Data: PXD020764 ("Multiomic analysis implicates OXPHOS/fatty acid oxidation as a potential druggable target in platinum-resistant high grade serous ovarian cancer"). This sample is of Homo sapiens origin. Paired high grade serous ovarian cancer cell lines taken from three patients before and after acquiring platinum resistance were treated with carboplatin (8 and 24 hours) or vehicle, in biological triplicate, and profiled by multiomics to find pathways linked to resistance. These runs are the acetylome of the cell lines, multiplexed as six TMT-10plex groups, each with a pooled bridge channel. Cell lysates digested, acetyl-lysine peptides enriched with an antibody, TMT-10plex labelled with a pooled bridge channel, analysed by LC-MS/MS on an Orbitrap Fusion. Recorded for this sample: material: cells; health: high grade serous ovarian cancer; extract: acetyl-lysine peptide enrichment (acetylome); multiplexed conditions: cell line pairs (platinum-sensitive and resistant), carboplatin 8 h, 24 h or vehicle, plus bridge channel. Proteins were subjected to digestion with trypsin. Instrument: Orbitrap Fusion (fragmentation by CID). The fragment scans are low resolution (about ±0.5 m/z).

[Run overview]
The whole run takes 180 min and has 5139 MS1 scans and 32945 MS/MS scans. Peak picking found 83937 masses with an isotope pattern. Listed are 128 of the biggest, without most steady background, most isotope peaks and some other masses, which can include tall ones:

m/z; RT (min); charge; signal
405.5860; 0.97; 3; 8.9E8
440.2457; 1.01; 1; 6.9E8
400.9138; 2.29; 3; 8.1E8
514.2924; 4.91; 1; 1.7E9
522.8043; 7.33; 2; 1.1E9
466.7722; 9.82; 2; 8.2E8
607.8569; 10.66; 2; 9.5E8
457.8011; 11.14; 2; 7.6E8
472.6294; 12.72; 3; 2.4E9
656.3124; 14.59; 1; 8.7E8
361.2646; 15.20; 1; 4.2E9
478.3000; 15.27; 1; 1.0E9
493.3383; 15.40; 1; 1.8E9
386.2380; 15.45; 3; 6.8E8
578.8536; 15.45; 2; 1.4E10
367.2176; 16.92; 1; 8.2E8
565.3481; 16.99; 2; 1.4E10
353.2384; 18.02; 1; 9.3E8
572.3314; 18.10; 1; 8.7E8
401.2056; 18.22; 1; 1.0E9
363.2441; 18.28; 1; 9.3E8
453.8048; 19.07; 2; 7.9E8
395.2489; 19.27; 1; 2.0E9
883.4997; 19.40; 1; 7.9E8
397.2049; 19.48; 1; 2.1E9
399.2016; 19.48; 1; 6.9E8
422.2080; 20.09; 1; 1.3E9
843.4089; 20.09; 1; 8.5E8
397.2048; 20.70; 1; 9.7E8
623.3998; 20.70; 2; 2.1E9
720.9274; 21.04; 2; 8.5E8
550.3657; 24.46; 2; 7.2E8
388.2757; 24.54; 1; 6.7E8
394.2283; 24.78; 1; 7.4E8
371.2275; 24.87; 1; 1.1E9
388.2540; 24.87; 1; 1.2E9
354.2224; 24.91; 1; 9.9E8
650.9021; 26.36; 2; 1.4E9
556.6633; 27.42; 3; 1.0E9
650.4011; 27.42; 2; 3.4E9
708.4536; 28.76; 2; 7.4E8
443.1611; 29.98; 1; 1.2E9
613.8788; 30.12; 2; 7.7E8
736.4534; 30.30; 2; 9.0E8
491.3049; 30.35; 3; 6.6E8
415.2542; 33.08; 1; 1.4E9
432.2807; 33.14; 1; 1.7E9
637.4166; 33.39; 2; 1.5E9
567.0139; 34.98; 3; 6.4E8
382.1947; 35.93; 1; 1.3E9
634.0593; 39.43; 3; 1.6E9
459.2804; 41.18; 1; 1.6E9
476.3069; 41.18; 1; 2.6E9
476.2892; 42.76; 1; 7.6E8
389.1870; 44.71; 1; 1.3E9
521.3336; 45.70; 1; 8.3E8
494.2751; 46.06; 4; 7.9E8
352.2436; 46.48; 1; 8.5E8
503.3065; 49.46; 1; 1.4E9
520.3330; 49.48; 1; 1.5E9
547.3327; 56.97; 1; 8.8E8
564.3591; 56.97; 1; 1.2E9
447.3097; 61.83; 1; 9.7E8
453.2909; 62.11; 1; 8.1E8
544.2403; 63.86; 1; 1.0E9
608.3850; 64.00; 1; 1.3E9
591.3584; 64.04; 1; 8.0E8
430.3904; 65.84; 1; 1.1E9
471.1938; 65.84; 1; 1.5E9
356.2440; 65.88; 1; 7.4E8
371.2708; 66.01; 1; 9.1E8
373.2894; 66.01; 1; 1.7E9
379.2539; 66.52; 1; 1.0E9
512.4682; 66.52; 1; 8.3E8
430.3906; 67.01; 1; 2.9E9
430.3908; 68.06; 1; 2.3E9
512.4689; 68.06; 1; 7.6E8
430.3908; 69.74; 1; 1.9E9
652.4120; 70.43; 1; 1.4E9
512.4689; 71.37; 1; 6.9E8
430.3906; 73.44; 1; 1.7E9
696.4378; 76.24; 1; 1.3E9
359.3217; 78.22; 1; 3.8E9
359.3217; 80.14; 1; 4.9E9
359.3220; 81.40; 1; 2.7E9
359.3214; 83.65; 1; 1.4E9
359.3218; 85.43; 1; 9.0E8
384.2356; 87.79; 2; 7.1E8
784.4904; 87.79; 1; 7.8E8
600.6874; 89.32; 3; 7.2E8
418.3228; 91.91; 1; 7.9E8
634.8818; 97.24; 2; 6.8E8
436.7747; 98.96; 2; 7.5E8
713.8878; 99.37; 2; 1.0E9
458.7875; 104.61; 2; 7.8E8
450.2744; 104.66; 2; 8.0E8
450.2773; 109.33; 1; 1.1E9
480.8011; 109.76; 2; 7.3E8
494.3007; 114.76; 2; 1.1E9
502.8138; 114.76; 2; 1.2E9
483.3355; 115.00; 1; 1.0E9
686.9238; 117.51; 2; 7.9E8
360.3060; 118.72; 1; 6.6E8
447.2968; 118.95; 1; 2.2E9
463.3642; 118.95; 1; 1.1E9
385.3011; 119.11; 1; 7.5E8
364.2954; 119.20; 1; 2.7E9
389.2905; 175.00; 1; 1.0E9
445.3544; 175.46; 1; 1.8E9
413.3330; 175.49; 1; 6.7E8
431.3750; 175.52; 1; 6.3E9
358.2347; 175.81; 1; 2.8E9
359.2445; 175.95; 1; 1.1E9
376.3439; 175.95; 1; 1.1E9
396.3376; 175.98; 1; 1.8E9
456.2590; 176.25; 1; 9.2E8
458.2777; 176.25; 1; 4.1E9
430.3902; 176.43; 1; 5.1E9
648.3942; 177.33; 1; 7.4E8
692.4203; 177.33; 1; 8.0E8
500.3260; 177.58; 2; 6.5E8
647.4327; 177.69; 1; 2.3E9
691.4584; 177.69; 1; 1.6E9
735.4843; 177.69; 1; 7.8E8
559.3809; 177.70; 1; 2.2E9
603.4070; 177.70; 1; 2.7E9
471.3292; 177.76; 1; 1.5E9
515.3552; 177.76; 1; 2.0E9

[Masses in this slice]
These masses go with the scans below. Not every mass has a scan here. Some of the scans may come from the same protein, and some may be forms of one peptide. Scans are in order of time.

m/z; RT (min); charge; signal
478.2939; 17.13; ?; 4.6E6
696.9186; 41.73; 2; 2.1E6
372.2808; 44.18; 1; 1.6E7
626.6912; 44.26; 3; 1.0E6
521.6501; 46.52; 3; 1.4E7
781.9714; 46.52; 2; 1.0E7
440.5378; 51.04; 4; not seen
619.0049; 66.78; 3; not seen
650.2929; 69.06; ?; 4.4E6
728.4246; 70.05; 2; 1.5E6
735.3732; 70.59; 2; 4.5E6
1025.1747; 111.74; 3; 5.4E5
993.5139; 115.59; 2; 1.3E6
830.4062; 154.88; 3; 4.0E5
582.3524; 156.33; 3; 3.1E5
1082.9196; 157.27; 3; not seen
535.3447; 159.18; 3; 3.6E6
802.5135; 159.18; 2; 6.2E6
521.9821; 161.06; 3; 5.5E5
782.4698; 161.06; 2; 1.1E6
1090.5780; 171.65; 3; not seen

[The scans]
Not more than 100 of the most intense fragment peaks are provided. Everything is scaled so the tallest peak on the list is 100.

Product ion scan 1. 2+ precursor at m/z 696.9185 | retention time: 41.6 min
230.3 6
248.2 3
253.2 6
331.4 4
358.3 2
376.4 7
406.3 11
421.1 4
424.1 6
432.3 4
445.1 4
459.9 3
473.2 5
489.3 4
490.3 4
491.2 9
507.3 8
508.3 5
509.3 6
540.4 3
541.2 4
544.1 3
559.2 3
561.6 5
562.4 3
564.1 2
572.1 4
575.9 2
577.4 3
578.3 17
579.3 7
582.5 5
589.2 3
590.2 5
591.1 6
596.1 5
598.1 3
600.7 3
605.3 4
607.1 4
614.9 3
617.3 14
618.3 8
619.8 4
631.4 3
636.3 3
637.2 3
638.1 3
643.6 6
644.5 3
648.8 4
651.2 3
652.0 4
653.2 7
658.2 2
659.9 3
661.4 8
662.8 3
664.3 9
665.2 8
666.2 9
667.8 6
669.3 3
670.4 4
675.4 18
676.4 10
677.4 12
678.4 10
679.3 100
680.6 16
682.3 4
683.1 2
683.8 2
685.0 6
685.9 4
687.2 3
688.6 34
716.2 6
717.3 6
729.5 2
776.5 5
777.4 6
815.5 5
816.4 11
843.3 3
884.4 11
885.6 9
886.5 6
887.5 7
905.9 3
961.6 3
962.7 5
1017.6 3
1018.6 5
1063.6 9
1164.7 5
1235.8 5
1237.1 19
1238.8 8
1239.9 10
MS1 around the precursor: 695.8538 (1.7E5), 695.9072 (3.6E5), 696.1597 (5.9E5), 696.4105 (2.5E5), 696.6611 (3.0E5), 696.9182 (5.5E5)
Potential peptides: {"(+229.16)-TTGQVVAMK(+229.16)": 0.99}
Assigned peaks:
358.3 → y1-H2O+
432.3 → b2+
490.3 → y2-NH3+
507.3 → y2+
578.3 → y3+
579.3 → y3+ isotope
617.3 → b4+
677.4 → y4+
716.2 → b5+
776.5 → y5+
815.5 → b6+
887.5 → y6-NH3+
961.6 → y7+
1017.6 → b8+

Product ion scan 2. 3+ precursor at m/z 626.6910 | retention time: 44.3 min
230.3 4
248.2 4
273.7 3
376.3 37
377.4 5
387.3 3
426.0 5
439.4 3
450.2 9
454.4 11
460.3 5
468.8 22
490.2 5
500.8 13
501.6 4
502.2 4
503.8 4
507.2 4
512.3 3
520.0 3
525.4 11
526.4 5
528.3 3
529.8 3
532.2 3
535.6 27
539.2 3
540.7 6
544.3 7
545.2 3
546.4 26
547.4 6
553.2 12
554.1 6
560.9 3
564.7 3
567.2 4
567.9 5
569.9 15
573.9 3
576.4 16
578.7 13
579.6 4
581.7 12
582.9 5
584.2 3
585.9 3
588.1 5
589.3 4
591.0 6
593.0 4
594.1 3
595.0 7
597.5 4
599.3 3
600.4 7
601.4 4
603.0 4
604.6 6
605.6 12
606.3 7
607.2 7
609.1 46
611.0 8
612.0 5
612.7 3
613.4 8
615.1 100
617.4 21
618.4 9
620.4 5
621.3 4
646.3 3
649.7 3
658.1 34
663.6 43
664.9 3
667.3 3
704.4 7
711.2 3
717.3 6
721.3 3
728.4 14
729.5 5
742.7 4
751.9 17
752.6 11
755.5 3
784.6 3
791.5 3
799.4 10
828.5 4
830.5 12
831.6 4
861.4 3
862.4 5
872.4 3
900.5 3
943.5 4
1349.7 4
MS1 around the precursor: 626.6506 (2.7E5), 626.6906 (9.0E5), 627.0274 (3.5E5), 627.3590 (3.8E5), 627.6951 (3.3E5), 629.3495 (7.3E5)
Potential peptides: {"(+229.16)-VVGEDVATSSSAK(+42.01)K(+229.16)": 0.99}
Assigned peaks:
376.3 → y1+
377.4 → y1+ isotope
450.2 → b7++
500.8 → b8++
535.6 → b9-H2O++
546.4 → y2+
547.4 → y2+ isotope
578.7 → b10-H2O++
617.4 → y3+
618.4 → y3+ isotope
658.1 → b12-H2O++
704.4 → y4+
751.9 → b13++
791.5 → y5+
828.5 → b6+

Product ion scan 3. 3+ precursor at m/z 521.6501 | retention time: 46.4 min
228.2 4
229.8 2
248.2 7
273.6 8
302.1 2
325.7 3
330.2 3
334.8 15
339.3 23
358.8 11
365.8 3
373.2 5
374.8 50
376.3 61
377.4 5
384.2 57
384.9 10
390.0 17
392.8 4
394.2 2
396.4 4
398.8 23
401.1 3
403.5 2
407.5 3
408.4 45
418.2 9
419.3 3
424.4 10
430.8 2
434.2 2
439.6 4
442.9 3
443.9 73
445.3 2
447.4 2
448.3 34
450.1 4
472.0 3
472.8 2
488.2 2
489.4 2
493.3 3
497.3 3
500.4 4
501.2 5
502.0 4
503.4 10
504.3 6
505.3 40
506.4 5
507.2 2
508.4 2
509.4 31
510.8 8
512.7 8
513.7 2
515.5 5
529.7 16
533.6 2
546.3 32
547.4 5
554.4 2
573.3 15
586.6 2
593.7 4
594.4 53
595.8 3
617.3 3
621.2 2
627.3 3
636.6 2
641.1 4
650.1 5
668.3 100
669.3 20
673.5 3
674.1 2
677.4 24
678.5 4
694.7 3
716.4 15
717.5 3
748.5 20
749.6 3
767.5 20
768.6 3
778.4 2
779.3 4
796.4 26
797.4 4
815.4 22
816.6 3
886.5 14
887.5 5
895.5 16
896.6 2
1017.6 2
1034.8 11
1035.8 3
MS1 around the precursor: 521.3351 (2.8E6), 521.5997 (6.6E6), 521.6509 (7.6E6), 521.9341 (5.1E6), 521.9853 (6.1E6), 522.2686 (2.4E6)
Against scan 1, this peptide measures about 170.11 Da heavier. Recurring here: scan 1's b4+, b5+, b6+ and b8+. Shifted by that mass: scan 1's y2+ to 677.4 (y3+ here), y3+ to 748.5 (y4+ here).
Potential peptides: {"(+229.16)-TTGQVVAMK(+42.01)K(+229.16)": 0.99}
Assigned peaks:
339.3 → y3++
358.8 → b5++
374.8 → y4++
376.3 → y1+
377.4 → y1+ isotope
408.4 → b6++
424.4 → y5++
443.9 → b7++
509.4 → b8++
546.3 → y2+
547.4 → y2+ isotope
594.4 → b9++
617.3 → b4+
677.4 → y3+
678.5 → y3+ isotope
716.4 → b5+
717.5 → b5+ isotope
748.5 → y4+
749.6 → y4+ isotope
815.4 → b6+
816.6 → b6+ isotope
886.5 → b7+
887.5 → b7+ isotope
1017.6 → b8+

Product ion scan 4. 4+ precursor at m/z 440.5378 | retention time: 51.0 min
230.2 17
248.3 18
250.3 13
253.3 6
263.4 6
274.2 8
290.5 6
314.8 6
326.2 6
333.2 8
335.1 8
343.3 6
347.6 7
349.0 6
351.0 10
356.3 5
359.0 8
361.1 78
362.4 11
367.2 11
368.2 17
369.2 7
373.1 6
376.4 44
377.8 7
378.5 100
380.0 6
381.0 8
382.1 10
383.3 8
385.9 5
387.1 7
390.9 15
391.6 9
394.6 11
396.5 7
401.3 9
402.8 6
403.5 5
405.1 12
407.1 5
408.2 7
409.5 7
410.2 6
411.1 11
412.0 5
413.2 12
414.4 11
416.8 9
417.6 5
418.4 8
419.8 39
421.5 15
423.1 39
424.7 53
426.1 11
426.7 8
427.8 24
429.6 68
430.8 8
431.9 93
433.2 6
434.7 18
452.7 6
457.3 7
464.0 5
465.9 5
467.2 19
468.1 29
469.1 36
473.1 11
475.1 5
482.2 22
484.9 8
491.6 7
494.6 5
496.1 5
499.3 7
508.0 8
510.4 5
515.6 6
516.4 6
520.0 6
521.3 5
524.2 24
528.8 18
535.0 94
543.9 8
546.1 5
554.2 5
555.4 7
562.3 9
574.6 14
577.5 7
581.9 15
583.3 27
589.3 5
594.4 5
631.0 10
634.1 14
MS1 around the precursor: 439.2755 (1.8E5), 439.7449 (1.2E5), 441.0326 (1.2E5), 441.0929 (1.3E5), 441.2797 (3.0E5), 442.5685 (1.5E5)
Potential peptides: no peptide assigned

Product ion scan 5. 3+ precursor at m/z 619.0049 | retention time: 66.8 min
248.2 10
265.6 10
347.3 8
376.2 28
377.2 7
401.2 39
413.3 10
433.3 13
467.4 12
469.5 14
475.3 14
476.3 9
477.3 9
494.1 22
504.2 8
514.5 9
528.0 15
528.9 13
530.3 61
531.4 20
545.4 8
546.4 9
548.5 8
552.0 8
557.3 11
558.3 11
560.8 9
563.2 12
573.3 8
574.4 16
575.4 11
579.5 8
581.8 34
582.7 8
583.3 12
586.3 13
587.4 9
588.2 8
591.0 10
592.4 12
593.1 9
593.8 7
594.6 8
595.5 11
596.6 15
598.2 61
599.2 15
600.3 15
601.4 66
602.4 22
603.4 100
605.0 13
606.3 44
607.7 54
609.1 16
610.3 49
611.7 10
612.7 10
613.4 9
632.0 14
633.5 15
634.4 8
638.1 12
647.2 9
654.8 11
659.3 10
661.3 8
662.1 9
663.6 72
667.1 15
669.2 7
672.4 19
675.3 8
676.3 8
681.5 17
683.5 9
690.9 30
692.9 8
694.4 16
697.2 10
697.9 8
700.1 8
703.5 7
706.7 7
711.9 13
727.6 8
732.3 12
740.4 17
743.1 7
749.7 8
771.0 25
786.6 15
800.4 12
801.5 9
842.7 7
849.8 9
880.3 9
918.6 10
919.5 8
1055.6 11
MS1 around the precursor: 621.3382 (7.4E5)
Potential peptides: {"(+229.16)-TSQLGDSPFYPGK(+229.16)": 0.80}
Assigned peaks:
376.2 → y1+
377.2 → y1+ isotope
433.3 → y2+
469.5 → y6++
530.3 → y3+
531.4 → y3+ isotope
546.4 → b3+
581.8 → b9++
659.3 → b4+
663.6 → b10++
676.3 → y4-NH3+
711.9 → b11++
740.4 → b12++
918.6 → b7+
919.5 → b7+ isotope

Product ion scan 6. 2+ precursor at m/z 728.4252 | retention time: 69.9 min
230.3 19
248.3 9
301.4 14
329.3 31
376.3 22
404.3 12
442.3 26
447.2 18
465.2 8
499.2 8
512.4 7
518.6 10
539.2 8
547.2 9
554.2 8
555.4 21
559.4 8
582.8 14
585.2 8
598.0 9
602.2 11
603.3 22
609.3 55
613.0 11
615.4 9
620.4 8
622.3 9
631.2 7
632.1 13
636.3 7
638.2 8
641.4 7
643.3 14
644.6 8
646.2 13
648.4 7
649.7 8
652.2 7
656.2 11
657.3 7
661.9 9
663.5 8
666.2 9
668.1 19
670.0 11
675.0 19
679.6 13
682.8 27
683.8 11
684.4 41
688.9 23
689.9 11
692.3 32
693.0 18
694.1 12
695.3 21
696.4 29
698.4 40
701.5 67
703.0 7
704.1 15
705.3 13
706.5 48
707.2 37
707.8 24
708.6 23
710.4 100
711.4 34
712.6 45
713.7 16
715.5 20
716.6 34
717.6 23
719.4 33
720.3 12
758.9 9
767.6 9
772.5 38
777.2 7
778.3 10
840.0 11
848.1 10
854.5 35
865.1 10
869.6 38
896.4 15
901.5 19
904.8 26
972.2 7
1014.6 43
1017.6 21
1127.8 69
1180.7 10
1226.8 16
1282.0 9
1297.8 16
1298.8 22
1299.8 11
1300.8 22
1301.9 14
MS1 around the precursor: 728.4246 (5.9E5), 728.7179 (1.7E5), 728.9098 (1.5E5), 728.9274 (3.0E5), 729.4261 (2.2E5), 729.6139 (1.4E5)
Potential peptides: {"(+229.16)-VIIEK(+42.01)YYTR": 0.99}
Assigned peaks:
329.3 → b1+
442.3 → b2+
555.4 → b3+
602.2 → y4+
641.4 → b8++
684.4 → b4+
719.4 → parent-H2O++
772.5 → y5+
854.5 → b5+
901.5 → y6+
1014.6 → y7+
1017.6 → b6+
1127.8 → y8+
1180.7 → b7+

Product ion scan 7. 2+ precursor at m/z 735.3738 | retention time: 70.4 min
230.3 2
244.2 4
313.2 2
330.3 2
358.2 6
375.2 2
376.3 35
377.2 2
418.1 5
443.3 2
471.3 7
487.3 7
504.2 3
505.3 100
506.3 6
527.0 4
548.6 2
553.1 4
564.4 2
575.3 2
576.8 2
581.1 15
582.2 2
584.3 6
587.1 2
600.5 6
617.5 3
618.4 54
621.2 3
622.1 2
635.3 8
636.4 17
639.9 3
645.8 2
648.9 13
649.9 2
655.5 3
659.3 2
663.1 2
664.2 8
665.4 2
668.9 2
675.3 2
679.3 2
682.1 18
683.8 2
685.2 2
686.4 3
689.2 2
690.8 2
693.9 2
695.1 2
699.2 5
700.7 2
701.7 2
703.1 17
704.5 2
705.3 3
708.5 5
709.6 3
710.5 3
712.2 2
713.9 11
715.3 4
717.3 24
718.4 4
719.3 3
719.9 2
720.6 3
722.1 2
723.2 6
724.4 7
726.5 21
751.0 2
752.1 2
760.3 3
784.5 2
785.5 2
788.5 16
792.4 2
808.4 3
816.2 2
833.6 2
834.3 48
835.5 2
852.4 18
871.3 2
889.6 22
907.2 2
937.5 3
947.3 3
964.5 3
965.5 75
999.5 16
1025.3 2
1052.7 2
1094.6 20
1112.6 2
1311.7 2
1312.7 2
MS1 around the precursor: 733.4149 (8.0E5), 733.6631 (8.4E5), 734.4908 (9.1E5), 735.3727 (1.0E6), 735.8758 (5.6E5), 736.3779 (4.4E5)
Potential peptides: {"(+42.01)-MEDYTK(+42.01)IEK(+229.16)": 0.99}
Assigned peaks:
358.2 → y1-H2O+
376.3 → y1+
377.2 → y1+ isotope
418.1 → b3+
487.3 → y2-H2O+
505.3 → y2+
506.3 → y2+ isotope
527.0 → y6++
581.1 → b4+
582.2 → b4+ isotope
600.5 → y3-H2O+
618.4 → y3+
648.9 → y8++
664.2 → b5-H2O+
665.4 → b5-H2O+ isotope
682.1 → b5+
726.5 → parent-H2O++
788.5 → y4+
834.3 → b6-H2O+
835.5 → b6-H2O+ isotope
852.4 → b6+
889.6 → y5+
937.5 → a7+
947.3 → b7-H2O+
965.5 → b7+
1094.6 → b8+

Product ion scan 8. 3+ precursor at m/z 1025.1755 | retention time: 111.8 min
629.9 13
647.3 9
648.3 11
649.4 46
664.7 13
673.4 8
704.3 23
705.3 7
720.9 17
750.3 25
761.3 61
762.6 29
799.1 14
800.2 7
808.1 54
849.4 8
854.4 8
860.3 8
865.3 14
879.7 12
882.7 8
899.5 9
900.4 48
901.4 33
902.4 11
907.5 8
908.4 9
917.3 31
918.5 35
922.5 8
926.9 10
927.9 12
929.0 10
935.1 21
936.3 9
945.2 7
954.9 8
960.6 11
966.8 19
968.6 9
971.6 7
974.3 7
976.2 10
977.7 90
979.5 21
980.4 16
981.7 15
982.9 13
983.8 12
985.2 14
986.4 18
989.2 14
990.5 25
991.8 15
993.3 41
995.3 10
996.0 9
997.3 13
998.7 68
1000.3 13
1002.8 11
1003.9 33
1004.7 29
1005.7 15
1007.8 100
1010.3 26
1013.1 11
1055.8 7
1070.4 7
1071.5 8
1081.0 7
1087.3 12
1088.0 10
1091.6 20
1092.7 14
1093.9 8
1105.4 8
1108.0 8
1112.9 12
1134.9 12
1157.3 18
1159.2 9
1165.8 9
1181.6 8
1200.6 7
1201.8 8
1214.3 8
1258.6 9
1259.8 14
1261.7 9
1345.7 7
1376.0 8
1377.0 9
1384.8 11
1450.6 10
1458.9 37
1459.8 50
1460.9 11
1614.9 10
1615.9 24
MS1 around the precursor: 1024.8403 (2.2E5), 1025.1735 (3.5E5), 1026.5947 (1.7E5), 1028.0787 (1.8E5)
Potential peptides: {"(+229.16)-ESGFSYPNFSLPAANGLSSGVGGGGGK(+42.01)MR isolated at M+1": 0.85, "(+229.16)-ESGFSYPNFSLPAAN(+0.98)GLSSGVGGGGGK(+42.01)MR": 0.15}
The extra dalton could be deamidation or an isotope peak.
Assigned peaks (top candidate):
647.3 → y6+
704.3 → y7+
705.3 → y7+ isotope
761.3 → y8+
808.1 → y18++
849.4 → b14++
860.3 → y9+
900.4 → b6+
901.4 → b6+ isotope
917.3 → y10+
935.1 → b16++
979.5 → b7-H2O+
980.4 → b7-H2O+ isotope
981.7 → y21++
991.8 → b17++
1087.3 → y23++
1091.6 → y12+
1092.7 → y12+ isotope
1258.6 → b9+
1261.7 → y14+
1345.7 → b10+
1458.9 → b11+
1614.9 → y18+

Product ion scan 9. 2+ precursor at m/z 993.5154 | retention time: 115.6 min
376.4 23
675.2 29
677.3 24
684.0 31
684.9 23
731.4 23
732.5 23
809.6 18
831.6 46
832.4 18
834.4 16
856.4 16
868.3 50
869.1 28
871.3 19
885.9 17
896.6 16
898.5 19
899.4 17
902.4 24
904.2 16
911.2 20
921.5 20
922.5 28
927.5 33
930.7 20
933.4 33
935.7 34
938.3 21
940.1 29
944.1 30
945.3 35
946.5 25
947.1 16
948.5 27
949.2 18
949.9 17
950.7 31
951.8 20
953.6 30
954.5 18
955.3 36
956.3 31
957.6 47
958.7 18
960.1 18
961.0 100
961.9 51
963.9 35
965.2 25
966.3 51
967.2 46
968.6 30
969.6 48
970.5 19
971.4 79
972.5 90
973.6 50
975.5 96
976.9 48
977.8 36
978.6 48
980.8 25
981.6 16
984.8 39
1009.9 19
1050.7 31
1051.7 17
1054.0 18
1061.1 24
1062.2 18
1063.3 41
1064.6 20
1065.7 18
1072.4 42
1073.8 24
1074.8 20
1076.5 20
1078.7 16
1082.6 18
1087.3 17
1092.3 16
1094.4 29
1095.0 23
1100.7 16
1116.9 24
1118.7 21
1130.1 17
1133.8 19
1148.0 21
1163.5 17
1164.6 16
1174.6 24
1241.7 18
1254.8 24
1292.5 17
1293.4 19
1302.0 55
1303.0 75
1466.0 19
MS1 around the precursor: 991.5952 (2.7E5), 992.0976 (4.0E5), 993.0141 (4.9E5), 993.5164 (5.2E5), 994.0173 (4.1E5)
Potential peptides: no peptide assigned

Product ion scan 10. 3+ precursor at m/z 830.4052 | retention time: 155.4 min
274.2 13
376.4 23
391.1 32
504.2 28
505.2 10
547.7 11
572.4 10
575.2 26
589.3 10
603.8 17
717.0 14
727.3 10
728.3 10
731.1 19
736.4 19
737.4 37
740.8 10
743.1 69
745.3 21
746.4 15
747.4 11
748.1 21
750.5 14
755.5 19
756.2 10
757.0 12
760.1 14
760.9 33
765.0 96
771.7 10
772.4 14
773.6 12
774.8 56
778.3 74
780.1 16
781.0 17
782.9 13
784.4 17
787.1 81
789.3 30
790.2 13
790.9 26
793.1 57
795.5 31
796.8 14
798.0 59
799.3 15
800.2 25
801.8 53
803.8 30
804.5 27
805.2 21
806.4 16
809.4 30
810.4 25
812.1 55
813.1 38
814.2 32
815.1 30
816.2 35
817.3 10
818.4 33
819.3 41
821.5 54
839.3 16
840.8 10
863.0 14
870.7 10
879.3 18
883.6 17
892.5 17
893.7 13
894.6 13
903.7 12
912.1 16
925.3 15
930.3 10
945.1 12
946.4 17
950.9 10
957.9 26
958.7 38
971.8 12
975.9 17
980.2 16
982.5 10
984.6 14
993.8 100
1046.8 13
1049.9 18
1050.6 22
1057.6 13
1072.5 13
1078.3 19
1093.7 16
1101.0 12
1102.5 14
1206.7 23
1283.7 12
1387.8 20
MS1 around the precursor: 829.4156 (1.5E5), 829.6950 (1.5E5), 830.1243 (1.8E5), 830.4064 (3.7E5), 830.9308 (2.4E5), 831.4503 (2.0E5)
Potential peptides: {"(+229.16)-TQQYDDLIDEFM(+15.99)K(+42.01)AITDR": 0.99}
Assigned peaks:
391.1 → y3+
504.2 → y4+
505.2 → y4+ isotope
575.2 → y5+
745.3 → y6+
750.5 → b4+
755.5 → y12++
799.3 → b11++
870.7 → y14++
892.5 → y7+
957.9 → b13++
993.8 → b14++
1093.7 → b7+
1206.7 → b8+
1283.7 → y10+

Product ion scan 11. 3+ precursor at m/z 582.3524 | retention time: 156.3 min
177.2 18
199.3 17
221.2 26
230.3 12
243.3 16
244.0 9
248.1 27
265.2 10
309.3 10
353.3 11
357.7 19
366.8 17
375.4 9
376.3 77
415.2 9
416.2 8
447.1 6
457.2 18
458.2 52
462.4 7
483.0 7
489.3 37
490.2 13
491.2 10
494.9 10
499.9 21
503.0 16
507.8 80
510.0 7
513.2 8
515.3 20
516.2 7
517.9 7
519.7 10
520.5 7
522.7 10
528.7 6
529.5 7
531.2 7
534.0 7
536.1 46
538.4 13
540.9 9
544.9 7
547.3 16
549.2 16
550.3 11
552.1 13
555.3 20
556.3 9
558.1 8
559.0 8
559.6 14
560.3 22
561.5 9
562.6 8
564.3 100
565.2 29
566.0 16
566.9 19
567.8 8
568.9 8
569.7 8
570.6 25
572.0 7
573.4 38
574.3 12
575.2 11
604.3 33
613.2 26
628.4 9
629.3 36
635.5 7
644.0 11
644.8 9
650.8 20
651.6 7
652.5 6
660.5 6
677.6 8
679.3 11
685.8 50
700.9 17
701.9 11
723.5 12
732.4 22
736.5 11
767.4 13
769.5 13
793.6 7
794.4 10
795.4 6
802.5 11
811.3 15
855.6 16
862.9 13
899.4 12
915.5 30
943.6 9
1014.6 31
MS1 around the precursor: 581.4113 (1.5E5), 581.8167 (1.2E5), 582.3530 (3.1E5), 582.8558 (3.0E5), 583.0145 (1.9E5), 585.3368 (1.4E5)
Potential peptides: {"(+229.16)-LDC(+57.02)NLAVQLLK(+229.16)": 0.70}
Assigned peaks:
376.3 → y1+
415.2 → y5++
458.2 → b2+
489.3 → y2+
490.2 → y2+ isotope
507.8 → y7++
564.3 → y8++
629.3 → b9++
685.8 → b10++
732.4 → b4+

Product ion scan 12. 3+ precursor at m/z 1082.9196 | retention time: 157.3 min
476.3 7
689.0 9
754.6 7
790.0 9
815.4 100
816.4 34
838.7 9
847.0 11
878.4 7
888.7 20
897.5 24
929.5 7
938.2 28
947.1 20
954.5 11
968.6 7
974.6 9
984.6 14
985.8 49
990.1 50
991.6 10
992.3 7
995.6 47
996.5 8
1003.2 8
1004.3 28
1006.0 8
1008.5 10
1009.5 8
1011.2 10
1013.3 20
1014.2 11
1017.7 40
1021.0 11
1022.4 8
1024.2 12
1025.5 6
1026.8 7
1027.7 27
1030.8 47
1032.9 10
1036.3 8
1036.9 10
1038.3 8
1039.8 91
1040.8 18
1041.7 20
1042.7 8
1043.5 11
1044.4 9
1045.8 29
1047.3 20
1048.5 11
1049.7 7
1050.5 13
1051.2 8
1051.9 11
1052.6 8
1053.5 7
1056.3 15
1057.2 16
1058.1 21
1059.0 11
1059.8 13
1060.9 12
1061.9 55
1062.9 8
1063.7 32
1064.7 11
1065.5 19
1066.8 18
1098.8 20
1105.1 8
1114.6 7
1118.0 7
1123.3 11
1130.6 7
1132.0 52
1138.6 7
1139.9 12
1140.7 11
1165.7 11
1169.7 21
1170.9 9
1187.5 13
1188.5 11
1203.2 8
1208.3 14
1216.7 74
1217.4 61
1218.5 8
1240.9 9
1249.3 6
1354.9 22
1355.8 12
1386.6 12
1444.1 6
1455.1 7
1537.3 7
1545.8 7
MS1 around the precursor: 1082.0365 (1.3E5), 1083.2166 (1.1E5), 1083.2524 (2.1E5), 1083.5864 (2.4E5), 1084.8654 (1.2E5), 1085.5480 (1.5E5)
Potential peptides: {"(+229.16)-VPHSLDLSSPNMANTVNAALK(+42.01)PLETLSR": 0.99}
Assigned peaks:
476.3 → y4+
689.0 → b11++ or y19-H2O+++
754.6 → b12++
790.0 → b13++
815.4 → y7+
816.4 → y7+ isotope
847.0 → b14++
878.4 → b6+
888.7 → b15-H2O++
897.5 → b15++
938.2 → b16-H2O++
947.1 → b16++
968.6 → y8-NH3+
985.8 → y8+
991.6 → b7+
1004.3 → b17++
1030.8 → b18-H2O++
1039.8 → b18++
1041.7 → y19++
1098.8 → y9+
1132.0 → b20++
1165.7 → b9+
1169.7 → y10+
1170.9 → y10+ isotope
1216.7 → b21++
1240.9 → y11+
1354.9 → y12+
1355.8 → y12+ isotope
1386.6 → b24++

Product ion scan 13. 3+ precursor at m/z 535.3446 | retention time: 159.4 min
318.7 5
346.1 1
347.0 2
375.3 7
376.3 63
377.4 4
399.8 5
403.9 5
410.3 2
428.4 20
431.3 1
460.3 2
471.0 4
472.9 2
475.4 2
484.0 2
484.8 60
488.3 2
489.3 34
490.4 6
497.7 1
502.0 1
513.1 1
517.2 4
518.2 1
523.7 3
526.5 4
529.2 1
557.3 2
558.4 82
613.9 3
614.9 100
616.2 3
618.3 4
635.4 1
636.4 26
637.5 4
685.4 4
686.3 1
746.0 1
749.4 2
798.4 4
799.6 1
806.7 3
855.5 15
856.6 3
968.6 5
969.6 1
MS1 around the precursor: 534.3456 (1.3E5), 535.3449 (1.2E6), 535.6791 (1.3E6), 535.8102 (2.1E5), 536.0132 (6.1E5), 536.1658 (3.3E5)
Potential peptides: {"(+229.16)-DGIAVIGIFLK(+229.16)": 0.50, "(+229.16)-DGLAVLGIFLK(+229.16)": 0.50}
These differ only by I and L, which have the same mass.
Assigned peaks (top candidate):
375.3 → y4++
376.3 → y1+
377.4 → y1+ isotope
399.8 → b6++
403.9 → y5++
428.4 → b7++
484.8 → b8++
489.3 → y2+
490.4 → y2+ isotope
558.4 → b9++
614.9 → b10++
636.4 → y3+
637.5 → y3+ isotope
685.4 → b5+
686.3 → b5+ isotope
798.4 → b6+
799.6 → b6+ isotope
855.5 → b7+
856.6 → b7+ isotope
968.6 → b8+
969.6 → b8+ isotope

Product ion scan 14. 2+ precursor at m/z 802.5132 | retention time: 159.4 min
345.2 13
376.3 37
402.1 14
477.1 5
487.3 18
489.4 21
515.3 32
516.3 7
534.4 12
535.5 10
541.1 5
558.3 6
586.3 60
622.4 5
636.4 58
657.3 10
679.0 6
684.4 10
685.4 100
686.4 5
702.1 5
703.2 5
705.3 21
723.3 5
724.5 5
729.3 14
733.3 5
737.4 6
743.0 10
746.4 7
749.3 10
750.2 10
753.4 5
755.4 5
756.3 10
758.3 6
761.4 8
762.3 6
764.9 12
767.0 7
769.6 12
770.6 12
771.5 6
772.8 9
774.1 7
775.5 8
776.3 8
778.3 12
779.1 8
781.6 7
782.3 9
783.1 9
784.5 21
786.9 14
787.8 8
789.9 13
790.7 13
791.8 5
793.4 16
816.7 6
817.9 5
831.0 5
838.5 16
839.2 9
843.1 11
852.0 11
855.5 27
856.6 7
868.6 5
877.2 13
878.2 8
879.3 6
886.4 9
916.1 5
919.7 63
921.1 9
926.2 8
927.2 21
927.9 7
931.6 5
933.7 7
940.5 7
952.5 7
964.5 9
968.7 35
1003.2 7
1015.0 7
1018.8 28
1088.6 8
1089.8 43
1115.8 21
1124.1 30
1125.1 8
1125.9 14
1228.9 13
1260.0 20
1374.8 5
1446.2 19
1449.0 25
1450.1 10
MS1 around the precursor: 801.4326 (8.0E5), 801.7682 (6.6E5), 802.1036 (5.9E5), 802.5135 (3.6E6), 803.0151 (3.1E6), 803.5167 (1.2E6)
Potential peptides: {"(+229.16)-DGIAVIGIFLK(+229.16)": 0.50, "(+229.16)-DGLAVLGIFLK(+229.16)": 0.50}
These differ only by I and L, which have the same mass.
Assigned peaks (top candidate):
345.2 → b1+
376.3 → y1+
402.1 → b2+
487.3 → a3+
489.4 → y2+
515.3 → b3+
516.3 → b3+ isotope
558.3 → a4+
586.3 → b4+
636.4 → y3+
685.4 → b5+
686.4 → b5+ isotope
749.3 → y4+
793.4 → parent-H2O++
855.5 → b7+
856.6 → b7+ isotope
919.7 → y6+
968.7 → b8+
1018.8 → y7+
1089.8 → y8+
1115.8 → b9+
1228.9 → b10+
1260.0 → y10+

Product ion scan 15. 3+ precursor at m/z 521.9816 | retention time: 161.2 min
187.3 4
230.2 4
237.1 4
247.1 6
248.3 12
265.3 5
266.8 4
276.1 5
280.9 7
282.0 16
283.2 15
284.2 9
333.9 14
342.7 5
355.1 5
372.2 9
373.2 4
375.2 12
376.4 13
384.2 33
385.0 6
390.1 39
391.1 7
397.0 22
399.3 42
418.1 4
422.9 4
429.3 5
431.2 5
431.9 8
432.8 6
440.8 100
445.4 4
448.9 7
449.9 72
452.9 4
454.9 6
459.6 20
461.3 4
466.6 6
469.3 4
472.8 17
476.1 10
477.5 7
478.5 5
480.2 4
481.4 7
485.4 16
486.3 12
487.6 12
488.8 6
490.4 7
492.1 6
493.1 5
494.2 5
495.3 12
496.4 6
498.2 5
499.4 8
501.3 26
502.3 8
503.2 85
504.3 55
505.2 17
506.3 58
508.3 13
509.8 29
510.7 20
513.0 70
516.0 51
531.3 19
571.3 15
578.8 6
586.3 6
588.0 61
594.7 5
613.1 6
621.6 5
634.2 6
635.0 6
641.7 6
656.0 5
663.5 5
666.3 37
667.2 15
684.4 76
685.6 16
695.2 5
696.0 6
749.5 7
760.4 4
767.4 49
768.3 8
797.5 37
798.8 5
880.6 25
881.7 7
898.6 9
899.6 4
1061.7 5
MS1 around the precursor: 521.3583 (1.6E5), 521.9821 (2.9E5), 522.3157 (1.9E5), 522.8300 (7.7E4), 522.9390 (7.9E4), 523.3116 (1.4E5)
Potential peptides: {"(+229.16)-LDLLITYLNTR": 0.99}
Assigned peaks:
276.1 → y2+
333.9 → y5++
372.2 → y3-H2O+
375.2 → y6-H2O++
384.2 → y6++
390.1 → y3+
391.1 → y3+ isotope
399.3 → b5++
440.8 → y7++
449.9 → b6++
503.2 → y4+
516.0 → parent-H2O+++
531.3 → b7++
571.3 → b3+
588.0 → b8++
666.3 → y5+
667.2 → y5+ isotope
684.4 → b4+
767.4 → y6+
768.3 → y6+ isotope
797.5 → b5+
898.6 → b6+
899.6 → b6+ isotope
1061.7 → b7+

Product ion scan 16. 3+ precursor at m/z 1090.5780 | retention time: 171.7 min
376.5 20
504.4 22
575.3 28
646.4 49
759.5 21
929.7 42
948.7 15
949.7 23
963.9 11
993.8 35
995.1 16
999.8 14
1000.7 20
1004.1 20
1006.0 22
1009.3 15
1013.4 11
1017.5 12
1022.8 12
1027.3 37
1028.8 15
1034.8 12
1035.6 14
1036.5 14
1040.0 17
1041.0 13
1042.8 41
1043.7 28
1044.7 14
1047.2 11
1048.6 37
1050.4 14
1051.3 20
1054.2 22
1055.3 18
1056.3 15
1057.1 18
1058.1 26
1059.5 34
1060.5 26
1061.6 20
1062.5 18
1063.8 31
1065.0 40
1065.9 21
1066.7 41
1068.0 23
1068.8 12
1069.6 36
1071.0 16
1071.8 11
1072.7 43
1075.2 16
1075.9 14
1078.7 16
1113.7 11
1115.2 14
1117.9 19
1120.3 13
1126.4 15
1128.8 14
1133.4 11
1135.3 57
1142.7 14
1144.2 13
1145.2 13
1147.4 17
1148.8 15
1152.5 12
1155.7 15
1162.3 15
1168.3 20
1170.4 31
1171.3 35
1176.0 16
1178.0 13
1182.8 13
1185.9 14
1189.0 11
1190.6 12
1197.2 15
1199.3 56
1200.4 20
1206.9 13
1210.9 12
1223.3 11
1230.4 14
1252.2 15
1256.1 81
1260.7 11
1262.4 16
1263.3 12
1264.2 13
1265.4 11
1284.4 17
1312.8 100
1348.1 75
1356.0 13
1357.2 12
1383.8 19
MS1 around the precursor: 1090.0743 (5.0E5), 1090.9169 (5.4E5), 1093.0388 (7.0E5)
Potential peptides: {"(+229.16)-EK(+42.01)YC(+57.02)TFN(+0.98)DDIQGTAAVALAGLLAAQK(+229.16)": 0.65, "(+229.16)-EK(+42.01)YC(+57.02)TFNDDIQ(+0.98)GTAAVALAGLLAAQK(+229.16)": 0.25}
Assigned peaks (top candidate):
504.4 → y2+
575.3 → y3+
646.4 → y4+
759.5 → y5+
929.7 → y7+
993.8 → b15++
1000.7 → y8+
1113.7 → y9+
1135.3 → b18++
1171.3 → b19++
1199.3 → b20++
1256.1 → b21++
1312.8 → b22++
1348.1 → b23++
1383.8 → b24++

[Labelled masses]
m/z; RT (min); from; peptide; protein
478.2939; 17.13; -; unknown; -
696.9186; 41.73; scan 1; (+229.16)-TTGQVVAMK(+229.16); CDK1
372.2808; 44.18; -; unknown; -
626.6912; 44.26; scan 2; (+229.16)-VVGEDVATSSSAK(+42.01)K(+229.16); KMT2A
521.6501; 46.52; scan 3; (+229.16)-TTGQVVAMK(+42.01)K(+229.16); CDK1
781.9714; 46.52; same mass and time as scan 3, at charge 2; (+229.16)-TTGQVVAMK(+42.01)K(+229.16); CDK1
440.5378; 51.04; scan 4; unknown; -
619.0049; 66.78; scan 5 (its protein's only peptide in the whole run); (+229.16)-TSQLGDSPFYPGK(+229.16) (uncertain); NUP153, if the peptide is right (rests on one peptide)
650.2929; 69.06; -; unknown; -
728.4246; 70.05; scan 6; (+229.16)-VIIEK(+42.01)YYTR; RPS17
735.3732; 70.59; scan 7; (+42.01)-MEDYTK(+42.01)IEK(+229.16); CDK1
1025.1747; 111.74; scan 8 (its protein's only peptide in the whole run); (+229.16)-ESGFSYPNFSLPAANGLSSGVGGGGGK(+42.01)MR isolated at M+1; NUP153 (rests on one peptide)
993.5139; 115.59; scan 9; unknown; -
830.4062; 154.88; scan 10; (+229.16)-TQQYDDLIDEFM(+15.99)K(+42.01)AITDR; ME2
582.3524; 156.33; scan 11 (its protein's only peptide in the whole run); (+229.16)-LDC(+57.02)NLAVQLLK(+229.16) (uncertain); TJAP1, if the peptide is right (rests on one peptide)
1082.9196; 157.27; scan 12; (+229.16)-VPHSLDLSSPNMANTVNAALK(+42.01)PLETLSR; HUWE1
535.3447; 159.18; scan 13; (+229.16)-DGIAVIGIFLK(+229.16) (I or L uncertain); CA2 (or a close relative)
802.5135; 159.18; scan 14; (+229.16)-DGIAVIGIFLK(+229.16) (I or L uncertain); CA2 (or a close relative)
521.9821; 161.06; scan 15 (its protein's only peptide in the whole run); (+229.16)-LDLLITYLNTR; CASP8 (rests on one peptide)
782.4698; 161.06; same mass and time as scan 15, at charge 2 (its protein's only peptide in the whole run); (+229.16)-LDLLITYLNTR; CASP8 (rests on one peptide)
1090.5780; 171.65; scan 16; (+229.16)-EK(+42.01)YC(+57.02)TFN(+0.98)DDIQGTAAVALAGLLAAQK(+229.16) (uncertain); ME2

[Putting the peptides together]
- Scans 1, 3 and 7: 3 peptides of Cyclin-dependent kinase 1 (CDK1, P06493). These scans cover residues 1-9 and 25-34 of its 297 residues.
- Scans 10 and 16: 2 peptides of NAD-dependent malic enzyme, mitochondrial (ME2, P23368). These scans cover residues 228-245 and 271-296 of its 584 residues.